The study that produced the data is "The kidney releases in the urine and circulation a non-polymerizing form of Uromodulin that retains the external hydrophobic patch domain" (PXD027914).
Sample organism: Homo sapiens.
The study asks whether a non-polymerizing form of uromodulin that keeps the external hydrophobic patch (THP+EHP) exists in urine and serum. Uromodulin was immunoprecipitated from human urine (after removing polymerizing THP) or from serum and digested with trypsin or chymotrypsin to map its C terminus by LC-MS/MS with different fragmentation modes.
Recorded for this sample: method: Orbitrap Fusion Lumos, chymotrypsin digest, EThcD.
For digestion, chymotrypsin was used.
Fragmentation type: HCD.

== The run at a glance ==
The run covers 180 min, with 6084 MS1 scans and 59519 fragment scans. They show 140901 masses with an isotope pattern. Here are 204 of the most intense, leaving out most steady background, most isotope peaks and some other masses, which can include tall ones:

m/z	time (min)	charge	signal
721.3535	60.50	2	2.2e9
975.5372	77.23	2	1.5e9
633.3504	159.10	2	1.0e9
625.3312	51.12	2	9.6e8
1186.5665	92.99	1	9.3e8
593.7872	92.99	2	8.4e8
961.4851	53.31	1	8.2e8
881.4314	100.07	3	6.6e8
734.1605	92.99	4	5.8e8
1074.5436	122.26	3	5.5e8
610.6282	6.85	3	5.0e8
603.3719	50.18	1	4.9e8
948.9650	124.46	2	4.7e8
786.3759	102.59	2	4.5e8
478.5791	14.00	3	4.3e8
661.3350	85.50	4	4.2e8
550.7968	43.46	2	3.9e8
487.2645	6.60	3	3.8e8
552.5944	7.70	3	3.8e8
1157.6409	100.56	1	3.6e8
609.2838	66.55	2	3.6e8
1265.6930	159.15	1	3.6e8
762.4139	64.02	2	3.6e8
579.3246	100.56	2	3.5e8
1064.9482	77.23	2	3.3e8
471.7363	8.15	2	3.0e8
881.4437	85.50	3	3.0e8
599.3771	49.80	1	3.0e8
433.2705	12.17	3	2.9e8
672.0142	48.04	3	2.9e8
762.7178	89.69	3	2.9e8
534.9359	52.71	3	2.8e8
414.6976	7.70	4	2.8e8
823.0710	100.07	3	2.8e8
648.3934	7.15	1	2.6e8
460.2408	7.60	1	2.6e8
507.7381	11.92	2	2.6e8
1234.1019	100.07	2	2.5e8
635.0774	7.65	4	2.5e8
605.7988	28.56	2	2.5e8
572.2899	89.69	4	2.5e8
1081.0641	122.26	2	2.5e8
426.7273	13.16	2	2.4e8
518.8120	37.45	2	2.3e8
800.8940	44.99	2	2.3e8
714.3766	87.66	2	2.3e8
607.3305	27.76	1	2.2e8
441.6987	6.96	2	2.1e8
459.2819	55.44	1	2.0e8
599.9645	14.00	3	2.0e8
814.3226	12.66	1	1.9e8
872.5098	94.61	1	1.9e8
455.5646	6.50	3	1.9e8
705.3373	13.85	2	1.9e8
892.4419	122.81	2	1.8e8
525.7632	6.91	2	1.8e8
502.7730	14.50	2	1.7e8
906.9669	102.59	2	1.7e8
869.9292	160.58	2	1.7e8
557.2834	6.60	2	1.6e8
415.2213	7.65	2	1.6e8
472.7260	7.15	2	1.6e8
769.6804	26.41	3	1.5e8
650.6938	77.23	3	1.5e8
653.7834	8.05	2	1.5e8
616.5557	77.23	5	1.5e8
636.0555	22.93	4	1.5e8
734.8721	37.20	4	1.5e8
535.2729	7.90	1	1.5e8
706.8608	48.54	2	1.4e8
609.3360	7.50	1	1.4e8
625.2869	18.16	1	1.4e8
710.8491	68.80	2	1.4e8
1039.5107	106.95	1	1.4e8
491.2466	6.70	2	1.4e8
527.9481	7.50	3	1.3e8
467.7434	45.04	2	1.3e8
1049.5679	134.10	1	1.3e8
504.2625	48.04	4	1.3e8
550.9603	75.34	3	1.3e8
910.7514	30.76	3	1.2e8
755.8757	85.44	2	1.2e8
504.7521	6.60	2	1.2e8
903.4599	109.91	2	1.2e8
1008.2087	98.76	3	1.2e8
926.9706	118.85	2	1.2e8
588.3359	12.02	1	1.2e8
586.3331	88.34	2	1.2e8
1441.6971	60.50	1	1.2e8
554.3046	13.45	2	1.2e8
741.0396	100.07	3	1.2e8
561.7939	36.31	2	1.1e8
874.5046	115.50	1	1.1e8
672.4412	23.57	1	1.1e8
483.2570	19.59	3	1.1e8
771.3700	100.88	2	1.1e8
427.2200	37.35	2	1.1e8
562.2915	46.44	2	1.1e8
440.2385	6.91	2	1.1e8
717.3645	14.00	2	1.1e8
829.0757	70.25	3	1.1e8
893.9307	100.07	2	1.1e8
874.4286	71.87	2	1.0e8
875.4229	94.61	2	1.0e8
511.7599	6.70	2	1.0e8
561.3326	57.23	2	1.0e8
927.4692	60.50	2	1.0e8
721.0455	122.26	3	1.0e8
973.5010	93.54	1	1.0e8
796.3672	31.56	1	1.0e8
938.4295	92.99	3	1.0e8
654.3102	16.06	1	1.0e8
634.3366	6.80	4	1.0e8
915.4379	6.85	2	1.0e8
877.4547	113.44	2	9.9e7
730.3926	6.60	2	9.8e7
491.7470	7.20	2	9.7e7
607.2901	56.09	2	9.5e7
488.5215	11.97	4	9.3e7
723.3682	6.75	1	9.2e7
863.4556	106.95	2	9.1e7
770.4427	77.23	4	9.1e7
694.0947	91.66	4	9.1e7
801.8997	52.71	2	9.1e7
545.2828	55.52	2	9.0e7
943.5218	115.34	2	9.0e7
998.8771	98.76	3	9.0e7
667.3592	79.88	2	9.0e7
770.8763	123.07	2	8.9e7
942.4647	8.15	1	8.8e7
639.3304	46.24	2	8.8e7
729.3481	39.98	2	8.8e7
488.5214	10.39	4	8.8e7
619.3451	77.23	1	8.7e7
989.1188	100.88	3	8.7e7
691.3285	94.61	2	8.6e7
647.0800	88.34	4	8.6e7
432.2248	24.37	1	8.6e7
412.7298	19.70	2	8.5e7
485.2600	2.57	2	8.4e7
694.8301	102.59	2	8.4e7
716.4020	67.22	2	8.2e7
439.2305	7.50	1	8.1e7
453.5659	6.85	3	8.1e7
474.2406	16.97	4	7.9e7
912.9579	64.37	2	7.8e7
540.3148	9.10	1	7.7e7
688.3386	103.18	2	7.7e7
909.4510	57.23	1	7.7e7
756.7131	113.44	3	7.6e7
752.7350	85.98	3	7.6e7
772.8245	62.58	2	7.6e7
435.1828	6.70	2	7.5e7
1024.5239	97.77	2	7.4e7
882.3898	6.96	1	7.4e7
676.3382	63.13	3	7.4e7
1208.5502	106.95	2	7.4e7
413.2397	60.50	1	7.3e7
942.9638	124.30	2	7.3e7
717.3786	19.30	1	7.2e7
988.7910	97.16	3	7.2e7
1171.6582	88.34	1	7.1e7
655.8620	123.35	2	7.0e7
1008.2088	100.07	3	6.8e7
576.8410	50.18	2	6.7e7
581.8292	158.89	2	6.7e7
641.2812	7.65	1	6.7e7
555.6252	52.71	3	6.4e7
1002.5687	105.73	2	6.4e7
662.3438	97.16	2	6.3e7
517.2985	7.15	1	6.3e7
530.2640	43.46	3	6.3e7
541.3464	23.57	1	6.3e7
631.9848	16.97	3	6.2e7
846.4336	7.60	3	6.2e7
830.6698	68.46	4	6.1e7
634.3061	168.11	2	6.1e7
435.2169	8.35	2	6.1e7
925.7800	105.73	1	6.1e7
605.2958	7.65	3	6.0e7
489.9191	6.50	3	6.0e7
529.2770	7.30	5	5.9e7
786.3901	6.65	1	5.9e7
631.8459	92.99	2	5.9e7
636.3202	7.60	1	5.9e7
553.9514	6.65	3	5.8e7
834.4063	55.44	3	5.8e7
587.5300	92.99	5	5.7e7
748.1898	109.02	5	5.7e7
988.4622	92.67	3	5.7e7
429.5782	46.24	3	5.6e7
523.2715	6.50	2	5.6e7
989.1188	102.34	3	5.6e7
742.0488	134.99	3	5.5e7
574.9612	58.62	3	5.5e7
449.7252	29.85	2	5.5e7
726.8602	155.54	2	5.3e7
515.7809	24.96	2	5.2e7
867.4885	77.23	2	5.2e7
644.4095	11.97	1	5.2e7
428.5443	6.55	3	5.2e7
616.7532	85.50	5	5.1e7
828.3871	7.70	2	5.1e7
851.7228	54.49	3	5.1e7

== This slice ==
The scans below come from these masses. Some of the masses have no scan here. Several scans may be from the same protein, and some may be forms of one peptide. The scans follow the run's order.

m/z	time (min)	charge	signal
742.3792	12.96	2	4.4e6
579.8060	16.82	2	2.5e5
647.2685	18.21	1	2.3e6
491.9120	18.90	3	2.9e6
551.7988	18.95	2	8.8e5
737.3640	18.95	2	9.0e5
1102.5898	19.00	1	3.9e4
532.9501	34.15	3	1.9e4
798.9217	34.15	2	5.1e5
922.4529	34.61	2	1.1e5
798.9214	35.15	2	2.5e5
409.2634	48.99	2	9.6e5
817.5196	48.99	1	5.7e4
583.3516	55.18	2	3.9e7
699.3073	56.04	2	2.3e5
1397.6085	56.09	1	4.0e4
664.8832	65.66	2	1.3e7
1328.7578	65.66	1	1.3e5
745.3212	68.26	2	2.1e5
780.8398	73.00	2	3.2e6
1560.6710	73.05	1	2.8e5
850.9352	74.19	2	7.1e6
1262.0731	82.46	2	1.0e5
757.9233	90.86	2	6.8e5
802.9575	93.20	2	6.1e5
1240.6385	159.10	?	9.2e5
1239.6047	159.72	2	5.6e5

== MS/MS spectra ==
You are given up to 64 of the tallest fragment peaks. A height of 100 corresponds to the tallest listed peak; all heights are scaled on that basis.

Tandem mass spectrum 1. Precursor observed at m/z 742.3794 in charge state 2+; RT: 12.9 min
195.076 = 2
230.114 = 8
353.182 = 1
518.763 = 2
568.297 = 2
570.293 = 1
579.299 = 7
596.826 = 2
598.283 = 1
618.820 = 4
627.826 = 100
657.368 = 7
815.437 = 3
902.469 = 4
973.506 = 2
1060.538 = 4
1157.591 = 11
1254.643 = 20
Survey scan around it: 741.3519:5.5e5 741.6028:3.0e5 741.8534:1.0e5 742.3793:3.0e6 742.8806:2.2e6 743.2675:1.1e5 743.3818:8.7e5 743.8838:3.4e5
Fragment assignments: 627.826 = y(13) 2+, 1254.643 = y(13), 1157.591 = y(12), 230.114 = b(2), 657.368 = y(6), 579.299 = y(12) 2+, 902.469 = y(9), 618.820 = y(13)-H2O 2+, 1060.538 = y(11), 815.437 = y(8), 973.506 = y(10), 570.293 = y(12)-H2O 2+, 353.182 = PPSA internal
Proposed sequence: TQPPSASGTPGQRVT 0.99
Protein: Immunoglobulin lambda variable 1-44 (IGLV1-44, P01699) (or a close relative)

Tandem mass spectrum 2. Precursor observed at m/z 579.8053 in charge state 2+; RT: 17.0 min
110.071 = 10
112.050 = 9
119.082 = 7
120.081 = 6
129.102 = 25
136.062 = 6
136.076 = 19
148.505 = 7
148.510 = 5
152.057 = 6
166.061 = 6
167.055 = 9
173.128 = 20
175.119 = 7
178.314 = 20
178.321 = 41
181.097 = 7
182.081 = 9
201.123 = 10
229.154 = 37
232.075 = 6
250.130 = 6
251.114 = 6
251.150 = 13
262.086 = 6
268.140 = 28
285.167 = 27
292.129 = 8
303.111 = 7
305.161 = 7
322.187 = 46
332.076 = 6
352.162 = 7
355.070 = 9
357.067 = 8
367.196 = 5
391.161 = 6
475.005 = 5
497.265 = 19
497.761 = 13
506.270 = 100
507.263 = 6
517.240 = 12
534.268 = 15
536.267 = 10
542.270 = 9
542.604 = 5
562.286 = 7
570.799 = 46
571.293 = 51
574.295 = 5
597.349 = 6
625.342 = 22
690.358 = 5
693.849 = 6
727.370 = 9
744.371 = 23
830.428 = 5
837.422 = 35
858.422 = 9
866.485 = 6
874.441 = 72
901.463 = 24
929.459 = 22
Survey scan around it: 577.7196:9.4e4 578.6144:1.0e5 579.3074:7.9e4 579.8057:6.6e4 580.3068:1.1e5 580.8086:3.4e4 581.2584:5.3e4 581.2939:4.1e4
Fragment assignments: 874.441 = y(8), 571.293 = p-NH3 2+, 322.187 = y(2), 570.799 = p-H2O 2+, 837.422 = b(8), 268.140 = b(2)-NH3, 285.167 = b(2), 625.342 = b(6), 497.265 = b(9) 2+, 534.268 = y(4), 517.240 = y(4)-NH3, 305.161 = y(2)-NH3, 120.081 = F immonium, 597.349 = a(6), 507.263 = y(9)-NH3 2+, 690.358 = y(6)
Proposed sequence: QRPSGVPDRF 0.99
Protein: Immunoglobulin lambda variable 1-44 (IGLV1-44, P01699) (or a close relative)

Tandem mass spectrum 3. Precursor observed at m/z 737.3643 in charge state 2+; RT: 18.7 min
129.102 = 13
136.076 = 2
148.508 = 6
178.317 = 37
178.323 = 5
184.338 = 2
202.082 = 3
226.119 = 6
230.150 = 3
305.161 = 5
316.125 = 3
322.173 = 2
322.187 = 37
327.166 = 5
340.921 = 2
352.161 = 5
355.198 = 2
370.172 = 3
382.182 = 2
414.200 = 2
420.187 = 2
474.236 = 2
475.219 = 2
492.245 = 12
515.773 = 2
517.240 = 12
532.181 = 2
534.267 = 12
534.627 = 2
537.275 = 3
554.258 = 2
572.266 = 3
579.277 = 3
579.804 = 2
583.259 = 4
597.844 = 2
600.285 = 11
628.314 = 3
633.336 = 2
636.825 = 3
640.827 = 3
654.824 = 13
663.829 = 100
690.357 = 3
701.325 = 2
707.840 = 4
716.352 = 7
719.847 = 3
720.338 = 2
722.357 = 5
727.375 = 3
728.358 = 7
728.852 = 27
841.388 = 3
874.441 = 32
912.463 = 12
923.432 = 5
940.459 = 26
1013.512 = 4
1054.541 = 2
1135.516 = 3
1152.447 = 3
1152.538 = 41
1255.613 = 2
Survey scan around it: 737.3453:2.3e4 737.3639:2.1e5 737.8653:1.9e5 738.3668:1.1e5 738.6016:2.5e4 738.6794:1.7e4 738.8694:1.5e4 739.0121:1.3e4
Compared with scan 2, this peptide measures about 315.12 Da heavier. Recurring here: that scan's y(2), y(4), y(6) and y(8). Moved by the same mass, divided by the ion's charge: that scan's b(2) to 600.285 (b(5) here), b(6) to 940.459 (b(9) here), b(8) to 1152.538 (b(11) here), b(9) 2+ to 654.824 (b(12) 2+ here).
Fragment assignments: 1152.538 = b(11), 322.187 = y(2), 874.441 = y(8), 728.852 = p-NH3 2+, 940.459 = b(9), 654.824 = b(12) 2+, 534.267 = y(4), 517.240 = y(4)-NH3, 912.463 = a(9), 600.285 = b(5), 728.358 = p-H2O 2+, 923.432 = b(9)-NH3, 305.161 = y(2)-NH3, 1013.512 = y(9)-NH3, 583.259 = b(5)-NH3, 636.825 = y(11) 2+, 841.388 = b(8), 628.314 = y(11)-NH3 2+, 690.357 = y(6), 1135.516 = b(11)-NH3, 202.082 = b(2), 316.125 = b(3), 420.187 = y(3)-NH3, 579.804 = y(10) 2+, 1255.613 = y(11)-NH3, 633.336 = y(5), 515.773 = y(9) 2+
Proposed sequence: SNNQRPSGVPDRF 0.99
Protein: Immunoglobulin lambda variable 1-44 (IGLV1-44, P01699) (or a close relative)

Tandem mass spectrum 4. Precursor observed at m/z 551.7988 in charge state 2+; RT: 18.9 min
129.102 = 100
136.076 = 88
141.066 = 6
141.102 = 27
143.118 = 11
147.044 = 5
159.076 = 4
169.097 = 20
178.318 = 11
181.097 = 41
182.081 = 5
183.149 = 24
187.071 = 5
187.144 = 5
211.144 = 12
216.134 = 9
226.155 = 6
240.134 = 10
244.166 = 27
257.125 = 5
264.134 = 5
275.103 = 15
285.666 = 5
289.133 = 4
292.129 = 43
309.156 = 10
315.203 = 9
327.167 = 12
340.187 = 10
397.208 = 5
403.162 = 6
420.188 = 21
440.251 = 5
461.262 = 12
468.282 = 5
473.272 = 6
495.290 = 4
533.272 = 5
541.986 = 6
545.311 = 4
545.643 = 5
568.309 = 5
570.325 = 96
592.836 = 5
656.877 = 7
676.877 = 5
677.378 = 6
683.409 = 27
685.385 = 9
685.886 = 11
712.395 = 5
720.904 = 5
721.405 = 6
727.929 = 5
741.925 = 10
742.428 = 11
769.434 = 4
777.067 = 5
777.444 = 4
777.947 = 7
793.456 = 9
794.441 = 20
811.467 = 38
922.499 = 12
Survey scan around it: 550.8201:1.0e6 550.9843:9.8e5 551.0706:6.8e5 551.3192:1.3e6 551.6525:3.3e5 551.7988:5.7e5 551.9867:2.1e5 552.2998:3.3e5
Fragment assignments: 129.102 = y(1)-H2O, 570.325 = y(6), 136.076 = Y immonium, 292.129 = b(2), 811.467 = y(8), 244.166 = y(2), 683.409 = y(7), 141.102 = AP-CO internal, 183.149 = LP-CO internal, 420.188 = b(3), 794.441 = y(8)-NH3, 169.097 = AP internal, 275.103 = b(2)-NH3, 922.499 = y(9)-NH3, 327.167 = PGTA internal, 211.144 = LP internal, 461.262 = y(9)-H2O 2+, 315.203 = y(3), 793.456 = y(8)-H2O, 403.162 = b(3)-NH3, 141.066 = GT-H2O internal, 473.272 = y(5), 226.155 = y(2)-H2O, 533.272 = b(4), 257.125 = QQ internal, 285.666 = y(6) 2+, 264.134 = a(2), 159.076 = GT internal
Proposed sequence: YQQLPGTAPK 0.99
Protein: Immunoglobulin lambda variable 1-44 (IGLV1-44, P01699) (or a close relative)

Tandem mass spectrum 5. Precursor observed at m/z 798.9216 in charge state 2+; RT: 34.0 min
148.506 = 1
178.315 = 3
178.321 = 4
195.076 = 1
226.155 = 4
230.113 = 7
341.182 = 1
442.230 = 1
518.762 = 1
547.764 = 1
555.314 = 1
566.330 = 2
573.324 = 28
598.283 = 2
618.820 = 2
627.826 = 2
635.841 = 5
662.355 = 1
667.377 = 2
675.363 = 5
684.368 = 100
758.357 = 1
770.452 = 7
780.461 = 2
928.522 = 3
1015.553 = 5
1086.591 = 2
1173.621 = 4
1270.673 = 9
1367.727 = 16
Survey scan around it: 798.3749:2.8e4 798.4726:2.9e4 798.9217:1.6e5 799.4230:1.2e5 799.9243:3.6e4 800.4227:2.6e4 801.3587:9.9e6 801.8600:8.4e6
Compared with scan 1, this peptide measures about 113.08 Da heavier. The peaks in common include that scan's b(2). Moved by the same mass: scan 1's y(6) to 770.452 (y(7) here), y(8) to 928.522 (y(9) here), y(9) to 1015.553 (y(10) here), y(10) to 1086.591 (y(11) here), y(11) to 1173.621 (y(12) here).
Fragment assignments: 684.368 = y(14) 2+, 1367.727 = y(14), 1270.673 = y(13), 770.452 = y(7), 230.113 = b(2), 675.363 = y(14)-H2O 2+, 635.841 = y(13) 2+, 1015.553 = y(10), 1173.621 = y(12), 928.522 = y(9), 1086.591 = y(11)
Proposed sequence: TQPPSASGTPGQRVTI 0.90
Protein: Immunoglobulin lambda variable 1-44 (IGLV1-44, P01699) (or a close relative)

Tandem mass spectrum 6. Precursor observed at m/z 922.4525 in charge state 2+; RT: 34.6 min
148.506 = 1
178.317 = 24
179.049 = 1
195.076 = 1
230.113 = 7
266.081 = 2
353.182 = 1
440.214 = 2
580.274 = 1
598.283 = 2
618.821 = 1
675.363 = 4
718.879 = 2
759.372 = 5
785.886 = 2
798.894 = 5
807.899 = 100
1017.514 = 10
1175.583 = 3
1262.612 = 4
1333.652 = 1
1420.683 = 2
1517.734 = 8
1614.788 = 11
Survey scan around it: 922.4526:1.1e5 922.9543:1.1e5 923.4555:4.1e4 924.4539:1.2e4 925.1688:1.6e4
Compared with scan 5, the neutral mass is about 247.06 Da heavier. The peaks in common include scan 5's b(2). Moved by the same mass: that scan's y(7) to 1017.514 (y(9) here), y(9) to 1175.583 (y(11) here), y(10) to 1262.612 (y(12) here), y(11) to 1333.652 (y(13) here), y(12) to 1420.683 (y(14) here).
Fragment assignments: 807.899 = y(16) 2+, 1614.788 = y(16), 1017.514 = y(9), 1517.734 = y(15), 230.113 = b(2), 798.894 = y(16)-H2O 2+, 759.372 = y(15) 2+, 1262.612 = y(12), 1175.583 = y(11), 1420.683 = y(14), 266.081 = y(2), 440.214 = PPSAS internal, 1333.652 = y(13), 353.182 = PPSA internal, 179.049 = y(1)
Proposed sequence: TQPPSASGTPGQRVTISC(cam) 0.99
Protein: Immunoglobulin lambda variable 1-44 (IGLV1-44, P01699) (or a close relative)

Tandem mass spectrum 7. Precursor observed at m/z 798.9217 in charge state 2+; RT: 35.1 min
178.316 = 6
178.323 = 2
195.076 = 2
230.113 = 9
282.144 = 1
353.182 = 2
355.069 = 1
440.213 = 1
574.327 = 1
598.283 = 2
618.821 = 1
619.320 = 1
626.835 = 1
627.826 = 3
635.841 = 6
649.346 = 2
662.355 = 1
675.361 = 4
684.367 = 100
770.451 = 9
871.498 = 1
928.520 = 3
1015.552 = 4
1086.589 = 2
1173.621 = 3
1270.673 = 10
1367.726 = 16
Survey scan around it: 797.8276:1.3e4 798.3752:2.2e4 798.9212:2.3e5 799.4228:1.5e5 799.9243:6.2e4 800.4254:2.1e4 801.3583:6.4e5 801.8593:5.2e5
The same precursor as scan 5. Shared peaks include scan 5's y(9), y(10), y(11), y(12), y(13), y(13) 2+, y(14) and y(14) 2+.
Fragment assignments: 684.367 = y(14) 2+, 1367.726 = y(14), 1270.673 = y(13), 230.113 = b(2), 770.451 = y(7), 635.841 = y(13) 2+, 1015.552 = y(10), 675.361 = y(14)-H2O 2+, 1173.621 = y(12), 928.520 = y(9), 1086.589 = y(11), 353.182 = PPSA internal, 871.498 = y(8), 626.835 = y(13)-H2O 2+, 282.144 = PPS internal, 440.213 = PPSAS internal
Proposed sequence: TQPPSASGTPGQRVTI 0.99
Protein: Immunoglobulin lambda variable 1-44 (IGLV1-44, P01699) (or a close relative)

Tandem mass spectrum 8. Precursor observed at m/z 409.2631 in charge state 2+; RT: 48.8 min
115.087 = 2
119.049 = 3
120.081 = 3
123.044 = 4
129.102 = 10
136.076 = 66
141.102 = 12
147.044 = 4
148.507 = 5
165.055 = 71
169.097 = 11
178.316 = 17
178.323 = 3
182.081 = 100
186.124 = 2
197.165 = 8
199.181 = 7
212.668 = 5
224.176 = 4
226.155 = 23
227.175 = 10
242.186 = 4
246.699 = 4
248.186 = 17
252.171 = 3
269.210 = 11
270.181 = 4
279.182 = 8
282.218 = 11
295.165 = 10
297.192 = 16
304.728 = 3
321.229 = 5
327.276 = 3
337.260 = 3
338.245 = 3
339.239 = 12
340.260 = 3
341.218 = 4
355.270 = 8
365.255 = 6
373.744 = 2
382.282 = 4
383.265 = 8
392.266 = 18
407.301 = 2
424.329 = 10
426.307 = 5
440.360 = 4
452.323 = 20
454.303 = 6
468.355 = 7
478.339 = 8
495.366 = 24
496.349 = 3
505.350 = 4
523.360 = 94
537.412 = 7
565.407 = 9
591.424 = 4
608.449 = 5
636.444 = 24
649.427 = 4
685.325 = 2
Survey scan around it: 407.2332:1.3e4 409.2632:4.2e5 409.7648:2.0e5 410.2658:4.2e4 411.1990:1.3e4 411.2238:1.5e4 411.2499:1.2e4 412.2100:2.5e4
Fragment assignments: 182.081 = y(1), 523.360 = b(5), 136.076 = Y immonium, 495.366 = a(5), 636.444 = b(6), 226.155 = PK internal, 452.323 = PKLL internal, 392.266 = b(4)-H2O, 297.192 = b(3), 339.239 = PKL internal, 141.102 = a(2), 169.097 = b(2), 227.175 = LL internal, 295.165 = y(2), 565.407 = PKLLI internal, 279.182 = b(3)-H2O, 355.270 = KLL internal, 468.355 = KLLI internal, 199.181 = LL-CO internal, 608.449 = a(6), 649.427 = y(5), 505.350 = b(5)-H2O, 242.186 = KL internal, 340.260 = LLI internal, 373.744 = y(6) 2+
Proposed sequence: APKLLIY 0.99
Protein: Immunoglobulin lambda variable 1-44 (IGLV1-44, P01699) (or a close relative)

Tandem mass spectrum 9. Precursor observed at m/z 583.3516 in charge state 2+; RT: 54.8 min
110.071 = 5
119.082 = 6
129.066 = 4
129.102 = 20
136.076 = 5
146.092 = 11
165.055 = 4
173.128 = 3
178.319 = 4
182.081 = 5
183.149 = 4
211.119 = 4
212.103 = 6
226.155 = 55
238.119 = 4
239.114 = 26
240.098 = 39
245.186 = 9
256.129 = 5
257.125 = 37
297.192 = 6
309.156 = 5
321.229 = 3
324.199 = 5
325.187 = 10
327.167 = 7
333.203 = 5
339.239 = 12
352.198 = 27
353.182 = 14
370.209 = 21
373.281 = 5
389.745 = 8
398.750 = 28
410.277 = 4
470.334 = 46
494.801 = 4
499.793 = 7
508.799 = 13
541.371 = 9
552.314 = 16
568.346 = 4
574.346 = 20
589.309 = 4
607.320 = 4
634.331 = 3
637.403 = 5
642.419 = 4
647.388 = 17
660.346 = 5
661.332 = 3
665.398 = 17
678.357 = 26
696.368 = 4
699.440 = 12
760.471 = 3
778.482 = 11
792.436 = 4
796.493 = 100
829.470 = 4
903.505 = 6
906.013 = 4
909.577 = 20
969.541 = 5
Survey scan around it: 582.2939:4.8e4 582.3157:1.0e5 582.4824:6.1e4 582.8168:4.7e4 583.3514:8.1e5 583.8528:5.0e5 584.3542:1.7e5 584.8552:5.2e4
Fragment assignments: 796.493 = y(8), 226.155 = PK internal, 470.334 = y(4), 240.098 = b(2)-NH3, 257.125 = b(2), 398.750 = y(8) 2+, 352.198 = b(3)-H2O, 678.357 = b(7)-H2O, 239.114 = b(2)-H2O, 370.209 = b(3), 574.346 = p-H2O 2+, 909.577 = y(9), 552.314 = PGTAPK internal, 353.182 = b(3)-NH3, 508.799 = b(10)-H2O 2+, 699.440 = y(7), 339.239 = PKL internal, 778.482 = y(8)-H2O, 541.371 = y(5), 245.186 = y(2), 389.745 = y(8)-H2O 2+, 327.167 = PGTA internal, 903.505 = b(9)-H2O, 297.192 = APK internal, 256.129 = PGT internal, 373.281 = y(3), 238.119 = PGT-H2O internal, 642.419 = y(6), 607.320 = b(6)-H2O, 410.277 = APKL internal, 696.368 = b(7)
Proposed sequence: QQLPGTAPKLL 0.99
Protein: Immunoglobulin lambda variable 1-44 (IGLV1-44, P01699) (or a close relative)

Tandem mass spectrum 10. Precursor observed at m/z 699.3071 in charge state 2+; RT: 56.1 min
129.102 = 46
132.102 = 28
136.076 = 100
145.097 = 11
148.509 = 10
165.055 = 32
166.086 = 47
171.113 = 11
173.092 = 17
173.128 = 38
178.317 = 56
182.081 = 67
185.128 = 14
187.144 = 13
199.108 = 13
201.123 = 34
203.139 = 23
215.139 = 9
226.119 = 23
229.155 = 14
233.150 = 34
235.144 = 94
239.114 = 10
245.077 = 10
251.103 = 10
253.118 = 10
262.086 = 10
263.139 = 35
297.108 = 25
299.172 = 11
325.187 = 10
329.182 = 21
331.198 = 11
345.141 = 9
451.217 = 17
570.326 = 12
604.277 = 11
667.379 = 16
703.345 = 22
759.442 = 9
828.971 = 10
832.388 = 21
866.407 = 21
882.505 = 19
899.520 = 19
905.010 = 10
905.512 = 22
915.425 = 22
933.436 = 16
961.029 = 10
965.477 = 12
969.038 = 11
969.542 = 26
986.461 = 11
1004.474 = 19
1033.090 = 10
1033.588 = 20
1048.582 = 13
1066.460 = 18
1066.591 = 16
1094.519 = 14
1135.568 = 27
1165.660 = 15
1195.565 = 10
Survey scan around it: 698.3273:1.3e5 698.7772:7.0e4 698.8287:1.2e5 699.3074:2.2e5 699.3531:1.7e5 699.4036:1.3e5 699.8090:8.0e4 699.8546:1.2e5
Fragment assignments: 136.076 = Y immonium, 182.081 = y(1), 297.108 = y(2), 329.182 = b(4), 185.128 = b(2), 570.326 = b(6)
Proposed sequence: AISGLQSEDEADY 0.90
Protein: Immunoglobulin lambda variable 1-44 (IGLV1-44, P01699) (or a close relative)
Further peaks fit a co-eluting peptide: VYGGETKMVETAL (2+, m/z 699.35): 132.102 = y(1), 203.139 = y(2), 263.139 = b(2), 866.407 = b(8), 965.477 = b(9), 1094.519 = b(10), 1135.568 = y(11), 1195.565 = b(11)

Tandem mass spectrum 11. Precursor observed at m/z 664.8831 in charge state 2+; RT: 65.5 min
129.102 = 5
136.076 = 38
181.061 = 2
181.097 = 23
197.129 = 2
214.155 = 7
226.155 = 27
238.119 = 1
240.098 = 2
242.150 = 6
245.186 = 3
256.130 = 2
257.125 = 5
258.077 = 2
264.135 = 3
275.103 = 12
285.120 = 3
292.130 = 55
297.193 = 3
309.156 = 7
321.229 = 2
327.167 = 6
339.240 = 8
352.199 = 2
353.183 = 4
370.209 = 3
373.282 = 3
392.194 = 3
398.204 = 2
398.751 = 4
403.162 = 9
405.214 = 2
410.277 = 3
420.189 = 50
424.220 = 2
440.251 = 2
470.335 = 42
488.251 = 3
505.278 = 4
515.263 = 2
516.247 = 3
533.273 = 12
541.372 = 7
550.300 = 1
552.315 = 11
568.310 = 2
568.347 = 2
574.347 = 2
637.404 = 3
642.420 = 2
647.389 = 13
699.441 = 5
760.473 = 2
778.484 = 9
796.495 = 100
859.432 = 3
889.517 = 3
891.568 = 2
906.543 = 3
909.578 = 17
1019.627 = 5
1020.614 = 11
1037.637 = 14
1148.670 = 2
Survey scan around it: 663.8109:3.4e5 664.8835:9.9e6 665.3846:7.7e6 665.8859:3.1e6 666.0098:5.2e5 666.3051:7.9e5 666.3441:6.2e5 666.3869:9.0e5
Relative to scan 9, the neutral mass is about 163.06 Da heavier. Recurring here: scan 9's y(3), y(4), y(5), y(6), y(7), y(8), y(8) 2+ and y(9). Shifted by that mass: scan 9's b(2) to 420.189 (b(3) here), b(3) to 533.273 (b(4) here), b(7) to 859.432 (b(8) here).
Fragment assignments: 796.495 = y(8), 292.130 = b(2), 420.189 = b(3), 470.335 = y(4), 136.076 = Y immonium, 226.155 = PK internal, 909.578 = y(9), 1037.637 = y(10), 533.273 = b(4), 275.103 = b(2)-NH3, 1020.614 = y(10)-NH3, 552.315 = PGTAPK internal, 778.484 = y(8)-H2O, 403.162 = b(3)-NH3, 339.240 = PKL internal, 214.155 = QL-CO internal, 541.372 = y(5), 242.150 = QL internal, 327.167 = PGTA internal, 257.125 = QQ internal, 699.441 = y(7), 1019.627 = y(10)-H2O, 505.278 = a(4), 398.751 = y(8) 2+, 370.209 = QQL internal, 373.282 = y(3), 264.135 = a(2), 245.186 = y(2), 297.193 = APK internal, 516.247 = b(4)-NH3, 410.277 = APKL internal, 859.432 = b(8), 392.194 = a(3), 574.347 = y(11)-H2O 2+, 642.420 = y(6), 1148.670 = y(11)-NH3, 256.130 = PGT internal, 891.568 = y(9)-H2O, 424.220 = PGTAP internal, 515.263 = b(4)-H2O, 238.119 = PGT-H2O internal
Proposed sequence: YQQLPGTAPKLL 0.99
Protein: Immunoglobulin lambda variable 1-44 (IGLV1-44, P01699) (or a close relative)

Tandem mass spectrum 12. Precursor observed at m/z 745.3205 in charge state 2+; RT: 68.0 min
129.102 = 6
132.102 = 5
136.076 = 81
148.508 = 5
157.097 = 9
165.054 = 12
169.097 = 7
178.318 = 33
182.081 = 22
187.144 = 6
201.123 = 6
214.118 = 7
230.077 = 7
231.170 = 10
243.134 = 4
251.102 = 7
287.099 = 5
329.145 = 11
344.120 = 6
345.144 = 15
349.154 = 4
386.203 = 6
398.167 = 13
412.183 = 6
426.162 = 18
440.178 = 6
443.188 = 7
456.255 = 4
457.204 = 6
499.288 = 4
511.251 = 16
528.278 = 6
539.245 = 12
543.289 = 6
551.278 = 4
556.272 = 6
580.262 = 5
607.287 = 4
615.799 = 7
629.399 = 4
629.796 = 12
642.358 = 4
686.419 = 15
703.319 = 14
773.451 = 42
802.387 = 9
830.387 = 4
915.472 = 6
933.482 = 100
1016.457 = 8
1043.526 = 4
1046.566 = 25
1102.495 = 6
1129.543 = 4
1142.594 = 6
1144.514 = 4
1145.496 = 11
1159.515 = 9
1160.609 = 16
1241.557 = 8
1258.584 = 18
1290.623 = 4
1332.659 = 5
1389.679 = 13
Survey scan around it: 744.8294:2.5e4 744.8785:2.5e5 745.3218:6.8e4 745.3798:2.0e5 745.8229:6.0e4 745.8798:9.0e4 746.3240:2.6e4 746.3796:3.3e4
Fragment assignments: 136.076 = Y immonium, 182.081 = y(1), 345.144 = y(2), 1145.496 = b(11), 201.123 = b(2), 499.288 = b(5), 830.387 = b(8)
Proposed sequence: ISGLQSEDEADYY 0.90
Protein: Immunoglobulin lambda variable 1-44 (IGLV1-44, P01699) (or a close relative)
Further peaks fit a co-eluting peptide: VGGDNLC(cam)SGRLEVL (2+, m/z 744.88): 132.102 = y(1), 157.097 = b(2), 214.118 = b(3), 231.170 = y(2), 329.145 = b(4), 443.188 = b(5), 556.272 = b(6), 629.399 = y(5), 686.419 = y(6), 773.451 = y(7), 933.482 = y(8), 1016.457 = b(10), 1046.566 = y(9), 1129.543 = b(11), 1160.609 = y(10), 1258.584 = b(12), 1332.659 = y(12), 1389.679 = y(13)

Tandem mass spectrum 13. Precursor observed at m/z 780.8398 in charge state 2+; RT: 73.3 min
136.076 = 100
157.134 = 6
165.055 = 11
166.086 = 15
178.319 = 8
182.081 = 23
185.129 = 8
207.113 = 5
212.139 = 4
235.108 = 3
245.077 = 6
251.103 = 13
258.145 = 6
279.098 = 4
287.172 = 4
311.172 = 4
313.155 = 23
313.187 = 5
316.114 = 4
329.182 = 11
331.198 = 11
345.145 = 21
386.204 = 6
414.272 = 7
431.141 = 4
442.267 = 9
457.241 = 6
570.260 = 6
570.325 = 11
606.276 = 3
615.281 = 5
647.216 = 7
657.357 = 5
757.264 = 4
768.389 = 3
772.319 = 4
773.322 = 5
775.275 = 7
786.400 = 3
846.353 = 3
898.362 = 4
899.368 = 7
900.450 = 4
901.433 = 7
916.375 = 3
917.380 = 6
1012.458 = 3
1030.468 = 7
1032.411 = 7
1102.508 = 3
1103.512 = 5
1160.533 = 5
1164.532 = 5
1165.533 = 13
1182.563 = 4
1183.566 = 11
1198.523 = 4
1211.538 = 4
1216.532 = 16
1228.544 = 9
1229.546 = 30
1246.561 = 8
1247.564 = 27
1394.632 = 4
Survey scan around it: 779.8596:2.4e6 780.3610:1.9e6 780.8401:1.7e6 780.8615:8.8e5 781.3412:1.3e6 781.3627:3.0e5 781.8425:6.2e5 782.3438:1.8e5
Relative to scan 12, the neutral mass is about 71.04 Da heavier. The peaks in common include scan 12's y(1) and y(2). Shifted by that mass: scan 12's b(5) to 570.325 (b(6) here), b(8) to 901.433 (b(9) here), b(11) to 1216.532 (b(12) here).
Fragment assignments: 136.076 = Y immonium, 182.081 = y(1), 345.145 = y(2), 1216.532 = b(12), 251.103 = DY-CO internal, 570.325 = b(6), 329.182 = b(4), 442.267 = b(5), 185.129 = b(2), 775.275 = y(6), 414.272 = a(5), 901.433 = b(9), 1030.468 = b(10), 157.134 = a(2), 386.204 = SGLQ internal, 245.077 = ED internal, 258.145 = ISG internal, 657.357 = b(7), 1198.523 = b(12)-H2O, 316.114 = DEA internal, 772.319 = p-NH3 2+, 431.141 = DEAD internal, 279.098 = DY internal, 757.264 = y(6)-H2O, 311.172 = b(4)-H2O, 768.389 = b(8)-H2O, 786.400 = b(8), 1012.458 = b(10)-H2O
Proposed sequence: AISGLQSEDEADYY 0.99
Protein: Immunoglobulin lambda variable 1-44 (IGLV1-44, P01699) (or a close relative)

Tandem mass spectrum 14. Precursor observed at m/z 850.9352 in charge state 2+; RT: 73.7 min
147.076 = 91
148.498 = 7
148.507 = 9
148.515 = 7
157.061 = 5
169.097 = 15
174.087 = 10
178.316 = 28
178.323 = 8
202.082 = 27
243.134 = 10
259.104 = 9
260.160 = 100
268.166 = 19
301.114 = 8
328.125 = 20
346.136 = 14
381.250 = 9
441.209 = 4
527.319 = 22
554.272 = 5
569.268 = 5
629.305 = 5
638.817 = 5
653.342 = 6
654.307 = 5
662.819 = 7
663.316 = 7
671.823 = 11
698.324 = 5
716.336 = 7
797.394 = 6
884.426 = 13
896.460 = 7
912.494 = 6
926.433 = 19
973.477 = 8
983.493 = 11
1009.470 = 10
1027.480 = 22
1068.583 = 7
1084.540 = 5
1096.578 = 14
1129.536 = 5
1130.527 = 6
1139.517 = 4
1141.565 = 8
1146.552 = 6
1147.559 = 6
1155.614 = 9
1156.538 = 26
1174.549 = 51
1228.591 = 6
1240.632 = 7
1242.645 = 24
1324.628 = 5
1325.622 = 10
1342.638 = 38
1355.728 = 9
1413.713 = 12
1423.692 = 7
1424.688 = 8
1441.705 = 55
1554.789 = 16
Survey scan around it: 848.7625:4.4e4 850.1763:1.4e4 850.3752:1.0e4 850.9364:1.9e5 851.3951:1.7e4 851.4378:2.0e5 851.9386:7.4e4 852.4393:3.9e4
Fragment assignments: 260.160 = y(2), 147.076 = y(1), 1441.705 = b(15), 1174.549 = b(12), 1342.638 = b(14), 202.082 = b(2), 1156.538 = b(12)-H2O, 1242.645 = y(12), 1027.480 = b(11), 527.319 = y(5), 328.125 = b(4)-H2O, 926.433 = b(10), 268.166 = PAV internal, 1554.789 = b(16), 169.097 = PA internal, 346.136 = b(4), 1413.713 = a(15), 671.823 = b(14) 2+, 1009.470 = b(11)-H2O, 174.087 = a(2), 1325.622 = b(14)-NH3, 243.134 = y(2)-NH3, 381.250 = PAVL internal, 1155.614 = y(11), 259.104 = b(3), 1355.728 = y(13), 1424.688 = b(15)-NH3, 663.316 = b(14)-H2O 2+ 13C, 662.819 = b(14)-H2O 2+, 1423.692 = b(15)-H2O, 1068.583 = y(10), 1147.559 = a(12) 13C, 912.494 = y(8), 1146.552 = a(12), 1324.628 = b(14)-H2O, 441.209 = b(5)-H2O
Proposed sequence: NSGSLSSGVHTFPAVLQ 0.99

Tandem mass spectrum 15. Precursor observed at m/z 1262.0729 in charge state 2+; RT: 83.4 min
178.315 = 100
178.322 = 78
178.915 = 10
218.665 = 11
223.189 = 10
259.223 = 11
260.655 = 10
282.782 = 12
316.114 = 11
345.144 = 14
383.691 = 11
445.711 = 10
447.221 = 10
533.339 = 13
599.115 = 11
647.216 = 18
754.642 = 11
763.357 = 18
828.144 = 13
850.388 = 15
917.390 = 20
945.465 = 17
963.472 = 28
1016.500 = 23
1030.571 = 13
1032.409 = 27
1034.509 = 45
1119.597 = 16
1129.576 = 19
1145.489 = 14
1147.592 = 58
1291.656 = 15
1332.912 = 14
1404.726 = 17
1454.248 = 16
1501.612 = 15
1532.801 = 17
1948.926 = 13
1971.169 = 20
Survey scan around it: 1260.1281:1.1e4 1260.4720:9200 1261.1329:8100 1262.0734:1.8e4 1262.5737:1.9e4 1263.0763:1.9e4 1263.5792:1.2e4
Compared with scan 13, the neutral mass is about 962.47 Da heavier. Shared peaks include scan 13's y(2). Moved by the same mass: scan 13's b(2) to 1147.592 (b(13) here), b(4) to 1291.656 (b(15) here), b(5) to 1404.726 (b(16) here), b(6) to 1532.801 (b(17) here).
Fragment assignments: 1147.592 = b(13), 1034.509 = b(12), 963.472 = b(11), 1016.500 = b(12)-H2O, 1129.576 = b(13)-H2O, 763.357 = b(9), 1532.801 = b(17), 1404.726 = b(16), 945.465 = b(11)-H2O, 1119.597 = a(13), 850.388 = b(10), 1291.656 = b(15), 345.144 = y(2), 316.114 = DEA internal, 447.221 = b(5)
Proposed sequence: SGSKSGTSASLAISGLQSEDEADYY 0.90
Protein: Immunoglobulin lambda variable 1-44 (IGLV1-44, P01699) (or a close relative)

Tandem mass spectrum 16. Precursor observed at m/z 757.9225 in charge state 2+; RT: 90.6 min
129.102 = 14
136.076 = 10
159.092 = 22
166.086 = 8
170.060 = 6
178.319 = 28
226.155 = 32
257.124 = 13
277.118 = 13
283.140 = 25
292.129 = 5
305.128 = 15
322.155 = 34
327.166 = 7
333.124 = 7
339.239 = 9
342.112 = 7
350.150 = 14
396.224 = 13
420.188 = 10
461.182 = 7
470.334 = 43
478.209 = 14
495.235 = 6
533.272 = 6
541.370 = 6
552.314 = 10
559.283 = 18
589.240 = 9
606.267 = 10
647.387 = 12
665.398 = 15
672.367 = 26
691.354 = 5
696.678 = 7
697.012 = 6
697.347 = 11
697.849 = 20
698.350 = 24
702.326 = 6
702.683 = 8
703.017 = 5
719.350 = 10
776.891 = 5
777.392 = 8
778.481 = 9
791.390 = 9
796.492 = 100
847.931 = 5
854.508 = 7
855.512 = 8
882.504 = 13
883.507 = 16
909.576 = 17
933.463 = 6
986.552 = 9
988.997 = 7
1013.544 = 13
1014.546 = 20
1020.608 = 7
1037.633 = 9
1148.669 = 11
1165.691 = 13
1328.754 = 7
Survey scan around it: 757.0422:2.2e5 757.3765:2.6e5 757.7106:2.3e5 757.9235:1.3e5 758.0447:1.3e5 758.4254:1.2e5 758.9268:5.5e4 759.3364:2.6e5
Compared with scan 11, the neutral mass is about 186.08 Da heavier. Shared peaks include that scan's y(4), y(5), y(8), y(9) and y(10). Moved by the same mass: scan 11's b(2) to 478.209 (b(3) here), b(3) to 606.267 (b(4) here), b(4) to 719.350 (b(5) here).
Fragment assignments: 796.492 = y(8), 470.334 = y(4), 322.155 = a(2), 226.155 = PK internal, 159.092 = W immonium, 909.576 = y(9), 478.209 = b(3), 350.150 = b(2), 257.124 = QQ internal, 396.224 = QLPG internal, 1165.691 = y(11), 1148.669 = y(11)-NH3, 420.188 = YQQ internal, 606.267 = b(4), 552.314 = PGTAPK internal, 136.076 = Y immonium, 719.350 = b(5), 339.239 = PKL internal, 589.240 = b(4)-NH3, 1037.633 = y(10), 778.481 = y(8)-H2O, 1328.754 = y(12), 1020.608 = y(10)-NH3, 327.166 = PGTA internal, 461.182 = b(3)-NH3, 541.370 = y(5), 533.272 = YQQL internal, 702.326 = b(5)-NH3, 691.354 = a(5), 292.129 = YQ internal
Proposed sequence: WYQQLPGTAPKLL 0.99
Protein: Immunoglobulin lambda variable 1-44 (IGLV1-44, P01699) (or a close relative)

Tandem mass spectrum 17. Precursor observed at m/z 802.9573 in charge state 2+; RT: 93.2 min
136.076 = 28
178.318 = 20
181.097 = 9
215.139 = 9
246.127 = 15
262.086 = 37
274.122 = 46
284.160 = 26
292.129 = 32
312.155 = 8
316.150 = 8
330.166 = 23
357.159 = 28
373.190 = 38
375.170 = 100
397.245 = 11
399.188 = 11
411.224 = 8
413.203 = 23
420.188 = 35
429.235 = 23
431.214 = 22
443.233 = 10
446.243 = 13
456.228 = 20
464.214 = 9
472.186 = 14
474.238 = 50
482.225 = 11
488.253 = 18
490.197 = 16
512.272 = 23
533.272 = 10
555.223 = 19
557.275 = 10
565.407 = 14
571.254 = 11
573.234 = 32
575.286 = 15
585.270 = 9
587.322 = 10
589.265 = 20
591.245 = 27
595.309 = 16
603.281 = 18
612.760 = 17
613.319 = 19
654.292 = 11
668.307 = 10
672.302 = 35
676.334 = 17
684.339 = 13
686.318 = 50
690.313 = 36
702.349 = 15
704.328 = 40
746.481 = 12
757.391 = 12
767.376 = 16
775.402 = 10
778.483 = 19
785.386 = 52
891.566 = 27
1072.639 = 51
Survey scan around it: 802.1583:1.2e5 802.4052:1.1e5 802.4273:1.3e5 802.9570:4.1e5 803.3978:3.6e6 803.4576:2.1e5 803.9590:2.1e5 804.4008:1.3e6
Against scan 11, the neutral mass is about 276.15 Da heavier. Shared peaks include scan 11's b(2), b(3) and b(4). Moved by the same mass: scan 11's y(4) to 746.481 (y(6) here), y(8) to 1072.639 (y(10) here).
Fragment assignments: 1072.639 = y(10), 274.122 = b(2)-H2O, 420.188 = b(3), 292.129 = b(2), 136.076 = Y immonium, 746.481 = y(6), 533.272 = b(4)
Proposed sequence: YQQLPGTAPKLLIY 0.90
Protein: Immunoglobulin lambda variable 1-44 (IGLV1-44, P01699) (or a close relative)

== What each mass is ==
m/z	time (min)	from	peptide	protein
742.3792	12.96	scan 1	TQPPSASGTPGQRVT	IGLV1-44 (or a close relative)
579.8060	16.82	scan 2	QRPSGVPDRF	IGLV1-44 (or a close relative)
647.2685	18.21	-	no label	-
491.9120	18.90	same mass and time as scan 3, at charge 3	SNNQRPSGVPDRF	IGLV1-44 (or a close relative)
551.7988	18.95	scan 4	YQQLPGTAPK	IGLV1-44 (or a close relative)
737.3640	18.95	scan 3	SNNQRPSGVPDRF	IGLV1-44 (or a close relative)
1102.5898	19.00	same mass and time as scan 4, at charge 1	YQQLPGTAPK	IGLV1-44 (or a close relative)
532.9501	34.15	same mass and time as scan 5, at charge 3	TQPPSASGTPGQRVTI	IGLV1-44 (or a close relative)
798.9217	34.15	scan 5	TQPPSASGTPGQRVTI	IGLV1-44 (or a close relative)
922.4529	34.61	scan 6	TQPPSASGTPGQRVTISC(cam)	IGLV1-44 (or a close relative)
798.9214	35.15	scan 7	TQPPSASGTPGQRVTI	IGLV1-44 (or a close relative)
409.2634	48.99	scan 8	APKLLIY	IGLV1-44 (or a close relative)
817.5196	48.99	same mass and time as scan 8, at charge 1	APKLLIY	IGLV1-44 (or a close relative)
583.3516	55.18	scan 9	QQLPGTAPKLL	IGLV1-44 (or a close relative)
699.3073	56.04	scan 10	AISGLQSEDEADY	IGLV1-44 (or a close relative)
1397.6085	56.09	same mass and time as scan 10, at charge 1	AISGLQSEDEADY	IGLV1-44 (or a close relative)
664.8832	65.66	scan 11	YQQLPGTAPKLL	IGLV1-44 (or a close relative)
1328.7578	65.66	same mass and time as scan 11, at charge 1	YQQLPGTAPKLL	IGLV1-44 (or a close relative)
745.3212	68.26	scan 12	ISGLQSEDEADYY	IGLV1-44 (or a close relative)
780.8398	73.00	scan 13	AISGLQSEDEADYY	IGLV1-44 (or a close relative)
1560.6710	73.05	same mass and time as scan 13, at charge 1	AISGLQSEDEADYY	IGLV1-44 (or a close relative)
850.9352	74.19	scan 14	NSGSLSSGVHTFPAVLQ	-
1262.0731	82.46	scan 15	SGSKSGTSASLAISGLQSEDEADYY	IGLV1-44 (or a close relative)
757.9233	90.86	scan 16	WYQQLPGTAPKLL	IGLV1-44 (or a close relative)
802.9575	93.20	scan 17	YQQLPGTAPKLLIY	IGLV1-44 (or a close relative)
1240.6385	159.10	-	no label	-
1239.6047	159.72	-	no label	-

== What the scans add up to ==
- Scans 1, 2, 3, 4, 5, 6, 7, 8, 9, 10, 11, 12, 13, 15, 16 and 17: 15 peptides of Immunoglobulin lambda variable 1-44 (IGLV1-44, P01699). These scans cover residues 24-41 and 55-107 of its 117 residues. Each could also come from a close relative.